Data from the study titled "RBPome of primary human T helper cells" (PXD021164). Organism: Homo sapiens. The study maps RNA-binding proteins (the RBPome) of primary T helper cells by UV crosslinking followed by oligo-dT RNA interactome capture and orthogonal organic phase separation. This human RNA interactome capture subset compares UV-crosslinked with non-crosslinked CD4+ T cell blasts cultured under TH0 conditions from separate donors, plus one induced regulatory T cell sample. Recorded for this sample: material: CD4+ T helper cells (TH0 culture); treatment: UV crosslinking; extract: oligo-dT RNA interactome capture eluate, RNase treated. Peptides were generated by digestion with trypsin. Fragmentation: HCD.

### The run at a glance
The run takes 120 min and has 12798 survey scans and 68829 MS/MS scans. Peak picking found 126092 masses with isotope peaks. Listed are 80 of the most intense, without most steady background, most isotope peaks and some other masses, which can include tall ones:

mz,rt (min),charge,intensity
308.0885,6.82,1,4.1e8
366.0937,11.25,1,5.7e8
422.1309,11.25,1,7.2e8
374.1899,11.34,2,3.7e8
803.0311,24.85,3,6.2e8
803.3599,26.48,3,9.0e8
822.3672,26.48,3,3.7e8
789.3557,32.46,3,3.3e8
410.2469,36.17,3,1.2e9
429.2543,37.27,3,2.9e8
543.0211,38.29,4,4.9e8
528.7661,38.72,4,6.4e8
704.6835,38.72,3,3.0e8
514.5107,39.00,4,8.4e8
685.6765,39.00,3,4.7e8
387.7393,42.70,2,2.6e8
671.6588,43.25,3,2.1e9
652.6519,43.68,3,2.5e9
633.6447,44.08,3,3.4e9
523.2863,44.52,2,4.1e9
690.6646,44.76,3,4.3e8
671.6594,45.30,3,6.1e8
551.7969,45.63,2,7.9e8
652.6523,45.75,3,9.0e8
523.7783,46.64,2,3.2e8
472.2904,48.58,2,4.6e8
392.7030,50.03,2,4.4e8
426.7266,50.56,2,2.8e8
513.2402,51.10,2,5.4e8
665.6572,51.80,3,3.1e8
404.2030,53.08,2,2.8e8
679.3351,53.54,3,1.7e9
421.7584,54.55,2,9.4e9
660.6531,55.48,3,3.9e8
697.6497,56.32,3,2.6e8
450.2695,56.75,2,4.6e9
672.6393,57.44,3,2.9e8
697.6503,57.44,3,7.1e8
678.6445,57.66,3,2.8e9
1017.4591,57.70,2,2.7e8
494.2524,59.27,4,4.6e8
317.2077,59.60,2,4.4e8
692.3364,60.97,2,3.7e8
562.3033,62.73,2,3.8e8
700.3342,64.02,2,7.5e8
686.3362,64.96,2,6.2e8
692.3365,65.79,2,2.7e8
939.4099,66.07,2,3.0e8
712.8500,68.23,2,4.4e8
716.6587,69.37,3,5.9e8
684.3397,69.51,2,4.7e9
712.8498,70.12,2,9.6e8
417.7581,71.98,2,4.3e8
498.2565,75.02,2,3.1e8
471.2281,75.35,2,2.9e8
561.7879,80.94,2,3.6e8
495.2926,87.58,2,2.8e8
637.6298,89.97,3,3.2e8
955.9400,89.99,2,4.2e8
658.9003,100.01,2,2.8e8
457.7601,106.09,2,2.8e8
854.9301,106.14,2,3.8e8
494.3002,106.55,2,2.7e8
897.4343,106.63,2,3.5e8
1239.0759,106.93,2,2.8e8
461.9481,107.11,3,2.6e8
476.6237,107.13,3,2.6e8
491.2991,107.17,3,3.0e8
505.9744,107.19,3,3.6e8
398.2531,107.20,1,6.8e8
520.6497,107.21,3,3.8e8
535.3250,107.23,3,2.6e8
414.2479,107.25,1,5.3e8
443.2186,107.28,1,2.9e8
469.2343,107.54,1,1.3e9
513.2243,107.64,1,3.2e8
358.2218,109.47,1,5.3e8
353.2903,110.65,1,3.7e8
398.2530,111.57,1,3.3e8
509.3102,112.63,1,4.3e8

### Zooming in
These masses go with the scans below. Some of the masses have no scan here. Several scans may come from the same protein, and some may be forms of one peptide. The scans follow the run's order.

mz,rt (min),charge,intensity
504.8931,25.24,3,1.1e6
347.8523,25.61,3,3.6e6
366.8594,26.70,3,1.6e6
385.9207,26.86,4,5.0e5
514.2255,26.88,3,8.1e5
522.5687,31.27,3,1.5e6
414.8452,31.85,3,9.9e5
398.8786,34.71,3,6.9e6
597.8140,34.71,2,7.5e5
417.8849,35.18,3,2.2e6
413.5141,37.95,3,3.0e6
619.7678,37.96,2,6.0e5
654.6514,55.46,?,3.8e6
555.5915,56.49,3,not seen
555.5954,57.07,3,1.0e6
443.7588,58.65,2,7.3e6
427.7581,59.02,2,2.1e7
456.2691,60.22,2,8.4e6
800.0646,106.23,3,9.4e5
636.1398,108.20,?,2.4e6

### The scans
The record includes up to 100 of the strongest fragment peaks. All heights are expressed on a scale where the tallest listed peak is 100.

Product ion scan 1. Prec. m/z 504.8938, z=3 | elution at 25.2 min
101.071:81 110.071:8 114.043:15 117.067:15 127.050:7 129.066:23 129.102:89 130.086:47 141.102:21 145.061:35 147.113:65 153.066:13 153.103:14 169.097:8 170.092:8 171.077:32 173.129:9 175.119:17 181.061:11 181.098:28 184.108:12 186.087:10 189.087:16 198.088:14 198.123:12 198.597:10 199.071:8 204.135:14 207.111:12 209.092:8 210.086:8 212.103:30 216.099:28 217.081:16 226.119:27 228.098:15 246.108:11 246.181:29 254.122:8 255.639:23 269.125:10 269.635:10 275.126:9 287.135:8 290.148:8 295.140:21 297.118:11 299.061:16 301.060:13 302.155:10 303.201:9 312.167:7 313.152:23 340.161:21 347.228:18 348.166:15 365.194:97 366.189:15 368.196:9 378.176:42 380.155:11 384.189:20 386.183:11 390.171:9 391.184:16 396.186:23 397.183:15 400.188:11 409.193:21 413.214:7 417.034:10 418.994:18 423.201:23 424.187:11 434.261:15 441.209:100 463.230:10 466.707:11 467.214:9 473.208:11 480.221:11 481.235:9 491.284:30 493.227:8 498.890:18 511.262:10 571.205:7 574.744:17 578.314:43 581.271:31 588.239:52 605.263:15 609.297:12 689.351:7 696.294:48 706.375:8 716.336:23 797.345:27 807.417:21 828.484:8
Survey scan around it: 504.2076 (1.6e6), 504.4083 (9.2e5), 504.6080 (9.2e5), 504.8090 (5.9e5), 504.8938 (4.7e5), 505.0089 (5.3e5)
Interpreted peaks:
m/z 175.119: y1
m/z 254.122: b2-NH3
m/z 348.166: y2-NH3
m/z 365.194: y2
m/z 386.183: b3
m/z 390.171: y6-H2O²⁺
m/z 400.188: b7-H2O²⁺
m/z 409.193: b7²⁺
m/z 466.707: b8²⁺
m/z 473.208: b4
m/z 480.221: y3
m/z 498.890: parent-H2O³⁺
m/z 571.205: b5-NH3
m/z 574.744: b10²⁺
m/z 581.271: y4
m/z 588.239: b5
m/z 696.294: y5
m/z 716.336: b6
m/z 797.345: y6
Likeliest peptide: NRDSDKTDTDW(+3.99)R, probability 90%
Source protein: Eukaryotic translation initiation factor 4B (EIF4B, P23588)

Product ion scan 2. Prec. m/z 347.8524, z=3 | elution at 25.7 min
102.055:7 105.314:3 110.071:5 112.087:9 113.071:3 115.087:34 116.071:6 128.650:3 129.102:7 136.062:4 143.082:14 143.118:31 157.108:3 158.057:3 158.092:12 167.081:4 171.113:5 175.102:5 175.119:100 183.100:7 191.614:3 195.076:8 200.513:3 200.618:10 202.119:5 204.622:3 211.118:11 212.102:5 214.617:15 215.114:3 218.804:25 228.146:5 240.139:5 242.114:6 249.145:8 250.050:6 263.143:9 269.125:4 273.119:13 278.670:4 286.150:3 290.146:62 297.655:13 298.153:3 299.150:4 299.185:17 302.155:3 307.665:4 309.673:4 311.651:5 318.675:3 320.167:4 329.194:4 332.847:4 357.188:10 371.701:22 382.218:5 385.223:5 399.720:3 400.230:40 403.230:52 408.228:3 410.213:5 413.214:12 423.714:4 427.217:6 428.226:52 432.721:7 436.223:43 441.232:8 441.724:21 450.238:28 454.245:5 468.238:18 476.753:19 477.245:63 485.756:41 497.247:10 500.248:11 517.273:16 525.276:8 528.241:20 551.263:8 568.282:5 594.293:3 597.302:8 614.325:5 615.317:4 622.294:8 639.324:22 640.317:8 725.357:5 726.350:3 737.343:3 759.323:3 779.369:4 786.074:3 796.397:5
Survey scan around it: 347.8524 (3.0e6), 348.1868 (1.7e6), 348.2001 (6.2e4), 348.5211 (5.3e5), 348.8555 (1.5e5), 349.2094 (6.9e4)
Interpreted peaks:
m/z 102.055: Imm-E
m/z 112.087: Imm-R-NH3
m/z 115.087: a2
m/z 143.082: b2
m/z 157.108: y1-H2O
m/z 158.092: y1-NH3
m/z 175.119: y1
m/z 202.119: y3²⁺
m/z 212.102: PN internal
m/z 214.617: b4²⁺
m/z 228.146: AR internal
m/z 263.143: b5²⁺
m/z 273.119: y2-NH3
m/z 286.150: RE internal
m/z 290.146: y2
m/z 299.150: y5-NH3²⁺
m/z 299.185: b3
m/z 307.665: y5²⁺
m/z 311.651: b6-NH3²⁺
m/z 320.167: b6²⁺
m/z 357.188: ARE internal
m/z 385.223: y3-H2O
m/z 400.230: a4
m/z 403.230: y3
m/z 410.213: b4-H2O
m/z 428.226: b4
m/z 441.232: y7-H2O²⁺
m/z 441.724: y7-NH3²⁺
m/z 450.238: y7²⁺
m/z 476.753: y8-H2O²⁺
m/z 477.245: y8-NH3²⁺
m/z 485.756: y8²⁺
m/z 497.247: REPN internal
m/z 500.248: y4-NH3
m/z 517.273: y4
m/z 525.276: b5
m/z 597.302: y5-NH3
m/z 614.325: y5
m/z 622.294: b6-NH3
m/z 639.324: b6
m/z 725.357: y6-H2O
m/z 726.350: y6-NH3
Likeliest peptide: AAREPNIDR, probability 99%
Source protein: Eukaryotic translation initiation factor 4B (EIF4B, P23588)

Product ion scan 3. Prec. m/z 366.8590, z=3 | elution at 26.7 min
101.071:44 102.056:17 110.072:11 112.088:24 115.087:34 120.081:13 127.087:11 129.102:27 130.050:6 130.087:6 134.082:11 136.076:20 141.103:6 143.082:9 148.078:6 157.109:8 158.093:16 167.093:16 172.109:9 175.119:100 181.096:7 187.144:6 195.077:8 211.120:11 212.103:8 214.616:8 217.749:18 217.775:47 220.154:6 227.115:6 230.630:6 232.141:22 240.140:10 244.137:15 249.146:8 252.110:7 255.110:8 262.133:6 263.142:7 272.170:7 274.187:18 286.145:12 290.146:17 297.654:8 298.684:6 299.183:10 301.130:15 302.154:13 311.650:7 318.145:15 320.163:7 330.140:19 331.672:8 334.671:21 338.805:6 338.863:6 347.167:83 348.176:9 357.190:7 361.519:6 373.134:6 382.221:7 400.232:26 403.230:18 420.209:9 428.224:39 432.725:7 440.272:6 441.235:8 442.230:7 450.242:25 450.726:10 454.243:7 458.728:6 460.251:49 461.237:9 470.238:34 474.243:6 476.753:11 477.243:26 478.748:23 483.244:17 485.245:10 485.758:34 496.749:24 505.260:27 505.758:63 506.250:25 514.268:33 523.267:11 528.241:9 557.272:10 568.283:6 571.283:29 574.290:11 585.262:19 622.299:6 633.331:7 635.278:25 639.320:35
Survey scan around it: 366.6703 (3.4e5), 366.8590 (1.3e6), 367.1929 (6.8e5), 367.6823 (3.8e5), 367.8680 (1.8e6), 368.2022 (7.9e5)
Against scan 2, the neutral mass is about 57.02 Da heavier. Shared peaks include that scan's b2, b3, b4, b4²⁺, b5²⁺, b6, b6²⁺ and y1. Shifted by that mass, divided by the ion's charge: that scan's y2 to 347.167, y3 to 460.251, y3²⁺ to 230.630, y4 to 574.290, y7²⁺ to 478.748.
Interpreted peaks:
m/z 102.056: Imm-E
m/z 112.088: Imm-R-NH3
m/z 115.087: a2
m/z 143.082: b2
m/z 157.109: y1-H2O
m/z 158.093: y1-NH3
m/z 175.119: y1
m/z 214.616: b4²⁺
m/z 230.630: y3²⁺
m/z 263.142: b5²⁺
m/z 299.183: b3
m/z 311.650: b6-NH3²⁺
m/z 320.163: b6²⁺
m/z 330.140: y2-NH3
m/z 347.167: y2
m/z 357.190: ARE internal
m/z 400.232: a4
m/z 428.224: b4
m/z 454.243: AREP internal
m/z 460.251: y3
m/z 470.238: y7-NH3²⁺
m/z 478.748: y7²⁺
m/z 505.260: y8-H2O²⁺
m/z 505.758: y8-NH3²⁺
m/z 514.268: y8²⁺
m/z 557.272: y4-NH3
m/z 574.290: y4
m/z 622.299: b6-NH3
m/z 639.320: b6
Likeliest peptide: AAREPNID(+57.02)R, probability 75%
Source protein: Eukaryotic translation initiation factor 4B (EIF4B, P23588), if the peptide is right

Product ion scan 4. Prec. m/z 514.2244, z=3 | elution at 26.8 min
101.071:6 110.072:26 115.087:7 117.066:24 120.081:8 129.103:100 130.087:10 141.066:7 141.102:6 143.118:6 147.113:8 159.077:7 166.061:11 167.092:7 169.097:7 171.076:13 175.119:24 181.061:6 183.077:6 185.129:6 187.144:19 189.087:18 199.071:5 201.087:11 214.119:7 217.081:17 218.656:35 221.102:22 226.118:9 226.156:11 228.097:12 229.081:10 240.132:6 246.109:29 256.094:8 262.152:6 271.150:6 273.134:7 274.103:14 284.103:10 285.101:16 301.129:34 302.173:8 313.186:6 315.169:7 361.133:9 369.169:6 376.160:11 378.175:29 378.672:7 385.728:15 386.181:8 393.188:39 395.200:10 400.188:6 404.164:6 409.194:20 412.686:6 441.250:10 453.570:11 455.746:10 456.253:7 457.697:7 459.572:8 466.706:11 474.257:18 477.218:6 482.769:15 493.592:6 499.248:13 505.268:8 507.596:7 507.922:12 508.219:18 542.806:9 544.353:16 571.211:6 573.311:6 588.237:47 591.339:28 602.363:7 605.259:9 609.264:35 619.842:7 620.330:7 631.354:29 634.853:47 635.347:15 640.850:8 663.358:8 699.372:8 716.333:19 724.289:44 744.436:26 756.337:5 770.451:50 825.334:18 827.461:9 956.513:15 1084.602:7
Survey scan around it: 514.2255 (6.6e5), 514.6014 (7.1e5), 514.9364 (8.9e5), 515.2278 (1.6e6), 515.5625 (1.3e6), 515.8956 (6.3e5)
Relative to scan 1, the neutral mass is about 27.99 Da heavier. Recurring here: scan 1's b3, b5, b6, b7²⁺, b8²⁺ and y1. Moved by the same mass: that scan's y2 to 393.188, y3 to 508.219, y4 to 609.264, y5 to 724.289, y6 to 825.334.
Interpreted peaks:
m/z 175.119: y1
m/z 271.150: b2
m/z 376.160: y2-NH3
m/z 386.181: b3
m/z 393.188: y2
m/z 400.188: b7-H2O²⁺
m/z 404.164: y6-H2O²⁺
m/z 409.194: b7²⁺
m/z 457.697: b8-H2O²⁺
m/z 466.706: b8²⁺
m/z 477.218: y7²⁺
m/z 508.219: y3
m/z 571.211: b5-NH3
m/z 588.237: b5
m/z 609.264: y4
m/z 716.333: b6
m/z 724.289: y5
m/z 825.334: y6
Likeliest peptide: NRDSDKTDTDW(+31.99)R, probability 90%
Source protein: Eukaryotic translation initiation factor 4B (EIF4B, P23588)

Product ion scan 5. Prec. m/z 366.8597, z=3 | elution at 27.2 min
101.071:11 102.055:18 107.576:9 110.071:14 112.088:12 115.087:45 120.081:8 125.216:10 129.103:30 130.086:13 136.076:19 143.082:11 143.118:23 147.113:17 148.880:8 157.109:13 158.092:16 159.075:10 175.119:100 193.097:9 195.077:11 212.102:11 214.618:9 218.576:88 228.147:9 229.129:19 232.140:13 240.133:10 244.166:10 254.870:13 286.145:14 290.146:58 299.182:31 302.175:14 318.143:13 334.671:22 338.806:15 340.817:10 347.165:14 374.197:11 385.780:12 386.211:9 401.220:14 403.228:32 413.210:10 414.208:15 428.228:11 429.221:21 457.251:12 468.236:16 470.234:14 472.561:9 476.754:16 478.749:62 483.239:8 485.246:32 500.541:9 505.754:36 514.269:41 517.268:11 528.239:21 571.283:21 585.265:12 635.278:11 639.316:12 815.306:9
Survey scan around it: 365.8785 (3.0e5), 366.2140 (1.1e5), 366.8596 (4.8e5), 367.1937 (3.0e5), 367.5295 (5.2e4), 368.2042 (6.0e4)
Compared with scan 2, this peptide measures about 57.02 Da heavier. Shared peaks include that scan's b2, b3, y1, y2, y3 and y4. Shifted by that mass, divided by the ion's charge: that scan's b4 to 485.246, y7²⁺ to 478.749, y8²⁺ to 514.269.
Interpreted peaks:
m/z 112.088: Imm-R-NH3
m/z 115.087: a2
m/z 143.082: b2
m/z 157.109: y1-H2O
m/z 158.092: y1-NH3
m/z 175.119: y1
m/z 290.146: y2
m/z 299.182: b3
m/z 403.228: y3
m/z 414.208: ARE(+57.02) internal
m/z 457.251: a4
m/z 470.234: y7-NH3²⁺
m/z 478.749: y7²⁺
m/z 485.246: b4
m/z 505.754: y8-NH3²⁺
m/z 514.269: y8²⁺
m/z 517.268: y4
Likeliest peptide: AARE(+57.02)PNIDR, probability 70%
Source protein: Eukaryotic translation initiation factor 4B (EIF4B, P23588), if the peptide is right

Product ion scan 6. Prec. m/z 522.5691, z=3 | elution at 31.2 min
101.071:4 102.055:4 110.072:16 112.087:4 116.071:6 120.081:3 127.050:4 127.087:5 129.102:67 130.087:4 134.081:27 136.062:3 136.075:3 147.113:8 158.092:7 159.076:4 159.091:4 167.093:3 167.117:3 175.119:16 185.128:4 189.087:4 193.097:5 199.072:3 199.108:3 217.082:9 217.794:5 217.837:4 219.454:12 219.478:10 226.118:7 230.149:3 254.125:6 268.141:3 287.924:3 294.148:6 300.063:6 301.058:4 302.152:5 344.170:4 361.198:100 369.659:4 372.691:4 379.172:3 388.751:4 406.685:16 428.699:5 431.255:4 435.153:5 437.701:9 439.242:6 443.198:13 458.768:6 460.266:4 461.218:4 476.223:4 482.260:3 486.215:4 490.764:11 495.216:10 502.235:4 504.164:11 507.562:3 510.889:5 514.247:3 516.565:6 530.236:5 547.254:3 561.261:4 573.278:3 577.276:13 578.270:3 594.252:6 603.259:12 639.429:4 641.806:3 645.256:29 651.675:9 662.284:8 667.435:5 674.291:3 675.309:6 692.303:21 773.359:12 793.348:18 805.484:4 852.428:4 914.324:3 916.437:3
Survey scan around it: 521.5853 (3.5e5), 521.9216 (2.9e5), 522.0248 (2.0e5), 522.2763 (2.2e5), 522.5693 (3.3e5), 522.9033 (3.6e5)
Interpreted peaks:
m/z 112.087: Imm-R-NH3
m/z 158.092: y1-NH3
m/z 159.091: Imm-W
m/z 175.119: y1
m/z 189.087: TD-CO internal
m/z 199.072: TD-H2O internal
m/z 217.082: TD internal
m/z 230.149: KT internal
m/z 254.125: b2-NH3
m/z 344.170: y2-NH3
m/z 361.198: y2
m/z 428.699: b7-H2O²⁺
m/z 437.701: b7²⁺
m/z 443.198: b3
m/z 461.218: y7²⁺
m/z 476.223: y3
m/z 486.215: b8-H2O²⁺
m/z 495.216: b8²⁺
m/z 502.235: a4
m/z 516.565: parent-H2O³⁺
m/z 530.236: b4
m/z 577.276: y4
m/z 594.252: b10-H2O²⁺
m/z 603.259: b10²⁺
m/z 645.256: b5
m/z 674.291: y5-H2O
m/z 692.303: y5
m/z 773.359: b6
m/z 793.348: y6
Likeliest peptide: NRD(+57.02)SDKTDTDWR, probability 55% or (+57.02)-NRDSDKTDTDWR, probability 15%
Source protein: Eukaryotic translation initiation factor 4B (EIF4B, P23588), if the peptide is right

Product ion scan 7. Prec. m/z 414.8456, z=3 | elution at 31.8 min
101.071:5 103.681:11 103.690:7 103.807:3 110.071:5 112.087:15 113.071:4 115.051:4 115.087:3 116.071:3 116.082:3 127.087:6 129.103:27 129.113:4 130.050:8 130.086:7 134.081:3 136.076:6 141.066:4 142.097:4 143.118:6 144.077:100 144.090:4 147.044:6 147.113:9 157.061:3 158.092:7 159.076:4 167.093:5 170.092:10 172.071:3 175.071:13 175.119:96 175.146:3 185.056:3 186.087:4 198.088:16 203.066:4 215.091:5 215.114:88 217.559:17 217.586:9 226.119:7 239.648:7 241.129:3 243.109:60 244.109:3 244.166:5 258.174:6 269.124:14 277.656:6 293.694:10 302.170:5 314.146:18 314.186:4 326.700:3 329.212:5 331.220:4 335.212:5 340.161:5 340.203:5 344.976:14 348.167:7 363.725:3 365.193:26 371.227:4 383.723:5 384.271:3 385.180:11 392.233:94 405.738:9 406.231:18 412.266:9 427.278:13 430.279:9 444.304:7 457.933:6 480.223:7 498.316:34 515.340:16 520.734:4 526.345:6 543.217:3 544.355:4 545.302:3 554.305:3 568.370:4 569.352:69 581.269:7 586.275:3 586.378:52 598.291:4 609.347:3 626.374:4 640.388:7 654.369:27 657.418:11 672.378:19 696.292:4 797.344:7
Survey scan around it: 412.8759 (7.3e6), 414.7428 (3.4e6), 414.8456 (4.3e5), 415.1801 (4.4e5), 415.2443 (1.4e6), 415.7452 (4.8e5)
Interpreted peaks:
m/z 112.087: Imm-R-NH3
m/z 129.113: Imm-R
m/z 158.092: y1-NH3
m/z 175.071: a2
m/z 175.119: y1
m/z 185.056: b2-H2O
m/z 203.066: b2
m/z 348.167: y2-NH3
m/z 365.193: y2
m/z 480.223: y3
m/z 520.734: y8²⁺
m/z 581.269: y4
m/z 696.292: y5
m/z 797.344: y6
Likeliest peptide: DSDKTDTDW(+3.99)R, probability 40%
Source protein: Eukaryotic translation initiation factor 4B (EIF4B, P23588), if the peptide is right

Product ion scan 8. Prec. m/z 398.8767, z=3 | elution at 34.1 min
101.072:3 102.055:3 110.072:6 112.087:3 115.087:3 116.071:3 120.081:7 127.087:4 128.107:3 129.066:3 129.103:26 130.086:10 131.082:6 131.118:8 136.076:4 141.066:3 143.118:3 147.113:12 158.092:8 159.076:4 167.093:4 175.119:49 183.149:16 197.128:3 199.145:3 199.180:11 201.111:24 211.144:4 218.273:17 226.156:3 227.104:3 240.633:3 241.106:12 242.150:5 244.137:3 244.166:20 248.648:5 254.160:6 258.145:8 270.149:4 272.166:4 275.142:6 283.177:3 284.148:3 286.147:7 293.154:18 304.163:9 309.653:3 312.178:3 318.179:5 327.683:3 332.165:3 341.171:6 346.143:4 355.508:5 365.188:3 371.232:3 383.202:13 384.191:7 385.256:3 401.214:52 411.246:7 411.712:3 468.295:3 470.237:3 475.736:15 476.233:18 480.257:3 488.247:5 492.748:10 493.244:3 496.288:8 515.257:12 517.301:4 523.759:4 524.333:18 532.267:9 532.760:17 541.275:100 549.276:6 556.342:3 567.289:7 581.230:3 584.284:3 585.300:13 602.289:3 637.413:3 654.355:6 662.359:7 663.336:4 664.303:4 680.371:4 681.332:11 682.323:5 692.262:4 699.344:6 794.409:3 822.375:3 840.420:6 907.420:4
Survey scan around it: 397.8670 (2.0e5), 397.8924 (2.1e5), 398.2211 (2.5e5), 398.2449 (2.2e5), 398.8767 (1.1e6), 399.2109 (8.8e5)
Interpreted peaks:
m/z 102.055: Imm-E
m/z 112.087: Imm-R-NH3
m/z 158.092: y1-NH3
m/z 175.119: y1
m/z 183.149: a2
m/z 201.111: y3²⁺
m/z 211.144: b2
m/z 227.104: EP internal
m/z 248.648: b4²⁺
m/z 254.160: PR internal
m/z 286.147: y2-H2O
m/z 304.163: y2
m/z 341.171: y6-H2O²⁺
m/z 383.202: y3-H2O
m/z 384.191: y3-NH3
m/z 401.214: y3
m/z 468.295: a4
m/z 470.237: REPS internal
m/z 480.257: PREP internal
m/z 492.748: y8²⁺
m/z 496.288: b4
m/z 515.257: y4
m/z 532.267: y9-H2O²⁺
m/z 532.760: y9-NH3²⁺
m/z 541.275: y9²⁺
m/z 567.289: PREPS internal
m/z 584.284: y5-H2O
m/z 602.289: y5
m/z 662.359: b6-H2O
m/z 680.371: b6
m/z 681.332: y6-H2O
m/z 682.323: y6-NH3
m/z 699.344: y6
m/z 794.409: b7
Likeliest peptide: LPREPSNPER, probability 90%
Source protein: Eukaryotic translation initiation factor 4B (EIF4B, P23588)

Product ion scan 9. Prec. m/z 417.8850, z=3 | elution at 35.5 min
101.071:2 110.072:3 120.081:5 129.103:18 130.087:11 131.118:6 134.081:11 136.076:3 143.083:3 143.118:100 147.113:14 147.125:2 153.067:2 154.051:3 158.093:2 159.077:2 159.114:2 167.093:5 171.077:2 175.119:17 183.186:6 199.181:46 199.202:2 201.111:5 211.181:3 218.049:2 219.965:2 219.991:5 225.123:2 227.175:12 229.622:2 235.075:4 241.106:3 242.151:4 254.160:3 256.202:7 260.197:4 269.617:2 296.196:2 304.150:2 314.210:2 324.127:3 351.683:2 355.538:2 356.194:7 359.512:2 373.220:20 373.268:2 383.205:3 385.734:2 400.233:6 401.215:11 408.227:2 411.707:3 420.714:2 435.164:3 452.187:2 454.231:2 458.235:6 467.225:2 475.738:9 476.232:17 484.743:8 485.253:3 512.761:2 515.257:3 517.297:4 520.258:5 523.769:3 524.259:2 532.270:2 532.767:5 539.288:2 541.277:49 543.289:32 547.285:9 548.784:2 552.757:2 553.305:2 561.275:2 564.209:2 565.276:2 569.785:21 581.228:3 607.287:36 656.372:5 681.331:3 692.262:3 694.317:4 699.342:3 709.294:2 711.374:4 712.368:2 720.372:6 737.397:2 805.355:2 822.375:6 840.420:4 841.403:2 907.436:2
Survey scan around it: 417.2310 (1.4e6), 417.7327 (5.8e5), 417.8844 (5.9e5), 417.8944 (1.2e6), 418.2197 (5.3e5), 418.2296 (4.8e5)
Interpreted peaks:
m/z 158.093: y1-NH3
m/z 175.119: y1
m/z 201.111: y3²⁺
m/z 383.205: y3-H2O
m/z 401.215: y3
m/z 515.257: y4
m/z 553.305: b4
m/z 561.275: y9-NH3²⁺
m/z 569.785: y9²⁺
m/z 681.331: y6-H2O
m/z 699.342: y6
m/z 720.372: b6-NH3
m/z 737.397: b6
Likeliest peptide: LPRE(+57.02)PSNPER, probability 30% or (+57.02)-LPREPSNPER, probability 10%
Source protein: Eukaryotic translation initiation factor 4B (EIF4B, P23588), if the peptide is right

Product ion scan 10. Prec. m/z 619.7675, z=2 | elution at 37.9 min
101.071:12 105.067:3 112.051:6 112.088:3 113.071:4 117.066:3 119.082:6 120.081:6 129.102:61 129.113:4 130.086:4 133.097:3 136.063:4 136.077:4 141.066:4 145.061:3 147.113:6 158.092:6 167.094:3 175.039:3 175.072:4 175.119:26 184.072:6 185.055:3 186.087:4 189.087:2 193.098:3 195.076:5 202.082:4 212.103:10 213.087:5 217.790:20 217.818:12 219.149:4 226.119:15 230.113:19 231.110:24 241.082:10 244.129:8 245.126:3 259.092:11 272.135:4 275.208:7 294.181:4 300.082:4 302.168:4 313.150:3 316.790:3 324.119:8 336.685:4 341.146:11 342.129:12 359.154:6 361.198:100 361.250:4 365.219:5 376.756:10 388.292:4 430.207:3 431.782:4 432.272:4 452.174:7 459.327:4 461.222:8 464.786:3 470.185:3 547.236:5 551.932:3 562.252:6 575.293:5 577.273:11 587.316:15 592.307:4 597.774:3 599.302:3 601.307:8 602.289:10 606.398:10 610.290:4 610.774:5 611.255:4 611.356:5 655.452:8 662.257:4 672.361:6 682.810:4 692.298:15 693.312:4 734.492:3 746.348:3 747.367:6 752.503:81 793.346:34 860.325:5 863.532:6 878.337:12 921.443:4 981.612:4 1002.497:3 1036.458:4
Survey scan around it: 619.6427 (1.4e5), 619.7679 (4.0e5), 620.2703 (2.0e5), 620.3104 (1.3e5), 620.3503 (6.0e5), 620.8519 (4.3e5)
Interpreted peaks:
m/z 112.088: Imm-R-NH3
m/z 129.113: Imm-R
m/z 158.092: y1-NH3
m/z 175.072: a2
m/z 175.119: y1
m/z 185.055: b2-H2O
m/z 300.082: b3-H2O
m/z 361.198: y2
m/z 461.222: y7²⁺
m/z 547.236: b5
m/z 562.252: y9²⁺
m/z 577.273: y4
m/z 611.255: parent-NH3²⁺
m/z 662.257: b6
m/z 692.298: y5
m/z 793.346: y6
m/z 860.325: b8-H2O
m/z 878.337: b8
m/z 921.443: y7
m/z 1036.458: y8
Likeliest peptide: DSDKTDTDWR, probability 99%
Source protein: Eukaryotic translation initiation factor 4B (EIF4B, P23588)

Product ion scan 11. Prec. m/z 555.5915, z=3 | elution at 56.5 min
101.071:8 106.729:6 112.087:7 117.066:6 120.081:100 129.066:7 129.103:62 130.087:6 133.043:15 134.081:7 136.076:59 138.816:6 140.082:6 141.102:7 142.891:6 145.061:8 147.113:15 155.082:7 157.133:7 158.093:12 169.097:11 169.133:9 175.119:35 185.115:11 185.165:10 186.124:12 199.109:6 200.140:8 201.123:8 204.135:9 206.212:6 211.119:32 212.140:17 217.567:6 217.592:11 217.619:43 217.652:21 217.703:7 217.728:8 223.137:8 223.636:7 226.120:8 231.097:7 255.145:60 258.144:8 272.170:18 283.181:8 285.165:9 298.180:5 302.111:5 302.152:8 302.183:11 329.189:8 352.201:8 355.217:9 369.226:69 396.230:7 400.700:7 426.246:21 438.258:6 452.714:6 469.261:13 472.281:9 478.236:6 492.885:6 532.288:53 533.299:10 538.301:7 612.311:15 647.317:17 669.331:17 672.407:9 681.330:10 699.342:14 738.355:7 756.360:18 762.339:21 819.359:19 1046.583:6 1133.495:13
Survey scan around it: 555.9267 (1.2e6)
Interpreted peaks:
m/z 112.087: Imm-R-NH3
m/z 120.081: Imm-F
m/z 136.076: Imm-Y
m/z 141.102: PA-CO internal
m/z 158.093: y1-NH3
m/z 169.097: PA internal
m/z 175.119: y1
m/z 185.115: y3²⁺
m/z 211.119: b2-NH3
m/z 255.145: y2-NH3
m/z 272.170: y2
m/z 352.201: y3-NH3
m/z 369.226: y3
m/z 396.230: b4
m/z 426.246: RPAT internal
m/z 532.288: y4
m/z 612.311: b6
m/z 647.317: y5
m/z 681.330: b7-H2O
m/z 699.342: b7
m/z 819.359: y6
m/z 1133.495: b10
Likeliest peptide: ARPATDSFD(+57.02)DYPPR, probability 45% or ARPATD(+57.02)SFDDYPPR, probability 30% or (+57.02)-ARPATDSFDDYPPR, probability 5%
Source protein: Eukaryotic translation initiation factor 4B (EIF4B, P23588), if the peptide is right

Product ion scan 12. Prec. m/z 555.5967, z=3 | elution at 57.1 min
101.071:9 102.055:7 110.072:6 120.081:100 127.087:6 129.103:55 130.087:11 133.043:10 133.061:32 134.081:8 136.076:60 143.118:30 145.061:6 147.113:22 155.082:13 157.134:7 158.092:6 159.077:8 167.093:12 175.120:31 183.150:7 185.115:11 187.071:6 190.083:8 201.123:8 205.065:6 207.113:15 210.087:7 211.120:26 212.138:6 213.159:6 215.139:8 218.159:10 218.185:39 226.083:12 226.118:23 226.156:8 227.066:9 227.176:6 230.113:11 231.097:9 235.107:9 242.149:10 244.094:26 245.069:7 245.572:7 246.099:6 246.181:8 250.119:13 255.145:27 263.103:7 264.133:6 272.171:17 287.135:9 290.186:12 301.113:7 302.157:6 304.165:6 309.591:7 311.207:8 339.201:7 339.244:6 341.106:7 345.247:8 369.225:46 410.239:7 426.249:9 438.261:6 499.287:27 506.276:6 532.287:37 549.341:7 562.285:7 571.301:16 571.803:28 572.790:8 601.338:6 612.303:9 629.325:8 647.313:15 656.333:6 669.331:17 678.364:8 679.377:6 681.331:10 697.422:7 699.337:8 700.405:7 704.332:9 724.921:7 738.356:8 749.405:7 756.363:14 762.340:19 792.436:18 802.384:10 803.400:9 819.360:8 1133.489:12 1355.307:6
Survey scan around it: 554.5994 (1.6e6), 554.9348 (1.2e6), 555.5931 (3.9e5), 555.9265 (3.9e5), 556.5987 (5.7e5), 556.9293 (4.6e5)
Interpreted peaks:
m/z 120.081: Imm-F
m/z 136.076: Imm-Y
m/z 158.092: y1-NH3
m/z 175.120: y1
m/z 185.115: y3²⁺
m/z 211.120: b2-NH3
m/z 255.145: y2-NH3
m/z 272.171: y2
m/z 369.225: y3
m/z 426.249: RPAT internal
m/z 532.287: y4
m/z 647.313: y5
m/z 669.331: b6
m/z 738.356: b7-H2O
m/z 756.363: b7
m/z 762.340: y6
m/z 1133.489: b10
Likeliest peptide: ARPATD(+57.02)SFDDYPPR, probability 35%
Source protein: Eukaryotic translation initiation factor 4B (EIF4B, P23588), if the peptide is right

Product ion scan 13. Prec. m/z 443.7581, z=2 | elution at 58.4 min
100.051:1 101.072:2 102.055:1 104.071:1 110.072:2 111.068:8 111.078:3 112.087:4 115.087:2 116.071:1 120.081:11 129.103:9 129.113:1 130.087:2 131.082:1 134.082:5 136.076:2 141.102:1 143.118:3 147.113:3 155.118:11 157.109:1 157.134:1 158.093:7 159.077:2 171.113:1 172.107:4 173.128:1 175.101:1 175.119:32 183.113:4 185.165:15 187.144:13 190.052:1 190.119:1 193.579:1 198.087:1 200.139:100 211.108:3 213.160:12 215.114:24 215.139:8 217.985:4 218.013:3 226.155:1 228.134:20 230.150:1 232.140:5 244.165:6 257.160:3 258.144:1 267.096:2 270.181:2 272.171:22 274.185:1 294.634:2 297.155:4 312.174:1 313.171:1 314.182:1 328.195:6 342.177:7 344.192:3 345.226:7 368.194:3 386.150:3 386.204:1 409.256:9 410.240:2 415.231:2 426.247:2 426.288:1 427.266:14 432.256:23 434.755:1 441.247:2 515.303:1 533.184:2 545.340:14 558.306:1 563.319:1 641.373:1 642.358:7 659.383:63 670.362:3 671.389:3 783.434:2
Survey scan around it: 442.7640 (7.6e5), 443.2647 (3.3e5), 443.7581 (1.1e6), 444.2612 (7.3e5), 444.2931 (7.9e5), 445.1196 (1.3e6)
Interpreted peaks:
m/z 112.087: Imm-R-NH3
m/z 129.113: Imm-R
m/z 131.082: SA-CO internal
m/z 143.118: AV-CO internal
m/z 157.109: y1-H2O
m/z 158.093: y1-NH3
m/z 159.077: SA internal
m/z 171.113: AV internal
m/z 175.119: y1
m/z 200.139: a2
m/z 228.134: b2
m/z 257.160: y2-NH3
m/z 258.144: SAV internal
m/z 274.185: y2
m/z 314.182: a3
m/z 328.195: y3-NH3
m/z 342.177: b3
m/z 345.226: y3
m/z 386.204: NISA internal
m/z 415.231: y4-NH3
m/z 432.256: y4
m/z 434.755: parent-H2O²⁺
m/z 545.340: y5
m/z 641.373: y6-H2O
m/z 642.358: y6-NH3
m/z 659.383: y6
Likeliest peptide: (+57.02)-GLNISAVR, probability 70%
Source protein: Eukaryotic translation initiation factor 4B (EIF4B, P23588), if the peptide is right

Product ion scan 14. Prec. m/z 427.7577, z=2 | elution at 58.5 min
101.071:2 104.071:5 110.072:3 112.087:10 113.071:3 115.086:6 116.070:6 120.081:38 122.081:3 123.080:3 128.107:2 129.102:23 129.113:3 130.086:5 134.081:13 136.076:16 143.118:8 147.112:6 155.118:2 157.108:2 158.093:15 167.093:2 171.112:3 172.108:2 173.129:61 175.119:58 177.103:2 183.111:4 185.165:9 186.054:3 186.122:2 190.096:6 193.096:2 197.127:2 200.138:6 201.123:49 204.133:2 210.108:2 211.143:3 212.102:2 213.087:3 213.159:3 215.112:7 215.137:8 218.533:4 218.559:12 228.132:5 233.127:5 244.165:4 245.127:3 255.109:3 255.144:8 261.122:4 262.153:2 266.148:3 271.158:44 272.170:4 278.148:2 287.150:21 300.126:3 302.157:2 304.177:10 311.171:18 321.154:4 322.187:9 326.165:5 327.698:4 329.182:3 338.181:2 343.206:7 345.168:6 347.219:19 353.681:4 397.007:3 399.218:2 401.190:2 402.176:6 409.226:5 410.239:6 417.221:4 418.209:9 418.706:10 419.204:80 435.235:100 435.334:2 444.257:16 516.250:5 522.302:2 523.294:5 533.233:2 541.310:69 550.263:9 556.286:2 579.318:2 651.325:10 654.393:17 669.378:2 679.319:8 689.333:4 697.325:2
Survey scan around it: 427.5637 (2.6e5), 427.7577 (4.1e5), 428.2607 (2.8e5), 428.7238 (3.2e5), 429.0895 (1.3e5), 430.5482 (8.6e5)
Interpreted peaks:
m/z 112.087: Imm-R-NH3
m/z 129.113: Imm-R
m/z 157.108: y1-H2O
m/z 158.093: y1-NH3
m/z 173.129: a2
m/z 175.119: y1
m/z 183.111: b2-H2O
m/z 201.123: b2
m/z 255.144: y2-NH3
m/z 262.153: y5-H2O²⁺
m/z 271.158: y5²⁺
m/z 272.170: y2
m/z 327.698: y6²⁺
m/z 343.206: y3
m/z 444.257: y4
m/z 523.294: y5-H2O
m/z 541.310: y5
m/z 654.393: y6
Likeliest peptide: SILPTAPR, probability 99%
Source protein: Eukaryotic translation initiation factor 4B (EIF4B, P23588)

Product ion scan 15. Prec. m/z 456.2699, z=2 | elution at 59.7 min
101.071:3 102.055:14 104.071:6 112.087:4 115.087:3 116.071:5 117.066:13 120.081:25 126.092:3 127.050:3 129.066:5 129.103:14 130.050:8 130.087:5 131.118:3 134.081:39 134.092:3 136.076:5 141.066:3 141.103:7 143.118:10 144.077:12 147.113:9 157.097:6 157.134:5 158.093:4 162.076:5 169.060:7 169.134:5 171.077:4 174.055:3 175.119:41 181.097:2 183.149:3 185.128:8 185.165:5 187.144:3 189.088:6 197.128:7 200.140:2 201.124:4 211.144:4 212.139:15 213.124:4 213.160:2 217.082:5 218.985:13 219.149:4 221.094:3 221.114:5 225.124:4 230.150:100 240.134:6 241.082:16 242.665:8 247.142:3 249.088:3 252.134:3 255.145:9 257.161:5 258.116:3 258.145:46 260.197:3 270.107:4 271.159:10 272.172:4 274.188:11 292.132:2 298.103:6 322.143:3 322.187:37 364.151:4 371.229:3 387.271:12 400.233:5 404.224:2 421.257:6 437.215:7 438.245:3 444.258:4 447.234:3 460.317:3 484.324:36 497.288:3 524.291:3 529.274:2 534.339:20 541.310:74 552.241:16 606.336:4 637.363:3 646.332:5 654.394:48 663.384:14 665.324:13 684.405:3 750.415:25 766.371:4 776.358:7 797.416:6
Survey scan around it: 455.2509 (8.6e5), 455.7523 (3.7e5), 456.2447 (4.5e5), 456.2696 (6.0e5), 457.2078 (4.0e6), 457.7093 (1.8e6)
Relative to scan 14, this peptide measures about 57.02 Da heavier. Recurring here: scan 14's y1, y2, y4, y5, y5²⁺ and y6. Shifted by that mass: that scan's b2 to 258.145.
Interpreted peaks:
m/z 112.087: Imm-R-NH3
m/z 117.066: a1
m/z 158.093: y1-NH3
m/z 175.119: y1
m/z 230.150: a2
m/z 240.134: b2-H2O
m/z 255.145: y2-NH3
m/z 258.145: b2
m/z 271.159: y5²⁺
m/z 272.172: y2
m/z 371.229: b3
m/z 444.258: y4
m/z 541.310: y5
m/z 637.363: y6-NH3
m/z 654.394: y6
Likeliest peptide: (+57.02)-SILPTAPR, probability 60%
Source protein: Eukaryotic translation initiation factor 4B (EIF4B, P23588), if the peptide is right

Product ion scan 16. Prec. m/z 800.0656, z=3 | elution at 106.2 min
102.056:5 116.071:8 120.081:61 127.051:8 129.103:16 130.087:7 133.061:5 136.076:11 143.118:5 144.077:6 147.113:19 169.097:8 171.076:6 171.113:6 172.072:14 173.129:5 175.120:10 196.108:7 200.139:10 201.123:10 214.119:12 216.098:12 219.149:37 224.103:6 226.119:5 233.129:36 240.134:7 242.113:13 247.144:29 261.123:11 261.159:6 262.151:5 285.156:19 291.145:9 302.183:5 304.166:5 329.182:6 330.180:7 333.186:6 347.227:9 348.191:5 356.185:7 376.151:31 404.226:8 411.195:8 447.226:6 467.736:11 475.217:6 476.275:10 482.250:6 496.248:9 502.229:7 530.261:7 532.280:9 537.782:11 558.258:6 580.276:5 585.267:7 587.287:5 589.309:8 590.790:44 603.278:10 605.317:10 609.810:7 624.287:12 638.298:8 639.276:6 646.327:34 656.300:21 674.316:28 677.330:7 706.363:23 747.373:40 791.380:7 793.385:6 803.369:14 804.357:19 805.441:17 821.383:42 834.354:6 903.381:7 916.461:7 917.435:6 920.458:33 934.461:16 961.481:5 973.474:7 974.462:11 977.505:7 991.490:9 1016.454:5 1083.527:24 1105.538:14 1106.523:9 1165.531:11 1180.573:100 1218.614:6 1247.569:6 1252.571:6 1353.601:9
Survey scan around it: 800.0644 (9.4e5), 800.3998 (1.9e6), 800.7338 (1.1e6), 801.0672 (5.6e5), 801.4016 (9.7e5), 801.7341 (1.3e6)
Interpreted peaks:
m/z 102.056: Imm-E
m/z 120.081: Imm-F
m/z 129.103: y1-H2O
m/z 130.087: y1-NH3
m/z 136.076: Imm-Y
m/z 143.118: LG-CO internal
m/z 144.077: GN-CO internal
m/z 147.113: y1
m/z 171.113: LG internal
m/z 172.072: GN internal
m/z 173.129: VT-CO internal
m/z 201.123: VT internal
m/z 214.119: a2
m/z 224.103: b2-H2O
m/z 233.129: PY-CO internal
m/z 242.113: b2
m/z 261.123: PY internal
m/z 261.159: FL internal
m/z 285.156: LGN internal
m/z 347.227: y3
m/z 376.151: PYD internal
m/z 475.217: PYDV internal
m/z 476.275: y4
m/z 502.229: b4
m/z 530.261: PPYTA internal
m/z 580.276: PYTAF internal
m/z 585.267: b5-H2O
m/z 590.790: y10²⁺
m/z 603.278: b5
m/z 605.317: y5
m/z 656.300: b6-H2O
m/z 674.316: b6
m/z 677.330: PPYTAF internal
m/z 706.363: y6
m/z 793.385: a7
m/z 803.369: b7-H2O
m/z 805.441: y7
m/z 821.383: b7
m/z 916.461: b8-H2O
m/z 920.458: y8
m/z 934.461: b8
m/z 973.474: b9-H2O
m/z 991.490: b9
m/z 1083.527: y9
m/z 1105.538: b10
m/z 1180.573: y10
m/z 1218.614: b11
Likeliest peptide: (+57.02)-SPPYTAFLGNLPYDVTEESIK, probability 30%
Source protein: Eukaryotic translation initiation factor 4B (EIF4B, P23588), if the peptide is right

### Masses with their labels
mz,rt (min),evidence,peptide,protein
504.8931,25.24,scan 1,NRDSDKTDTDW(+3.99)R,EIF4B
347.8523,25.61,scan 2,AAREPNIDR,EIF4B
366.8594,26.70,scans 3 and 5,AAREPNID(+57.02)R (uncertain),"EIF4B, if the peptide is right"
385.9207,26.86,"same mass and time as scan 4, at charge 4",NRDSDKTDTDW(+31.99)R,EIF4B
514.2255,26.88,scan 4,NRDSDKTDTDW(+31.99)R,EIF4B
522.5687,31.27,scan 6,NRD(+57.02)SDKTDTDWR (uncertain),"EIF4B, if the peptide is right"
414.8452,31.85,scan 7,DSDKTDTDW(+3.99)R (only a guess),"EIF4B, if the peptide is right"
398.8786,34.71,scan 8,LPREPSNPER,EIF4B
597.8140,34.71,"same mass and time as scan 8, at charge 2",LPREPSNPER,EIF4B
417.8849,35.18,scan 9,LPRE(+57.02)PSNPER (only a guess),"EIF4B, if the peptide is right"
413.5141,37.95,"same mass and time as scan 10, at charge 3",DSDKTDTDWR,EIF4B
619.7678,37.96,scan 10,DSDKTDTDWR,EIF4B
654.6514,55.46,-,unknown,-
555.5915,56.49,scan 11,ARPATDSFD(+57.02)DYPPR (only a guess),"EIF4B, if the peptide is right"
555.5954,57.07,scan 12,ARPATD(+57.02)SFDDYPPR (only a guess),"EIF4B, if the peptide is right"
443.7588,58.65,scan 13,(+57.02)-GLNISAVR (uncertain),"EIF4B, if the peptide is right"
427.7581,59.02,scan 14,SILPTAPR,EIF4B
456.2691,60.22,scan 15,(+57.02)-SILPTAPR (uncertain),"EIF4B, if the peptide is right"
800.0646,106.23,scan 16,(+57.02)-SPPYTAFLGNLPYDVTEESIK (only a guess),"EIF4B, if the peptide is right"
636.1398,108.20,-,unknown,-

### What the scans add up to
- Scans 1, 2, 4, 8, 10 and 14: 5 peptides of Eukaryotic translation initiation factor 4B (EIF4B, P23588). These scans cover residues 71-87, 126-135 and 189-200 of its 611 residues. Scans 3, 5, 6, 7, 9, 11, 12, 13, 15 and 16 may belong here too.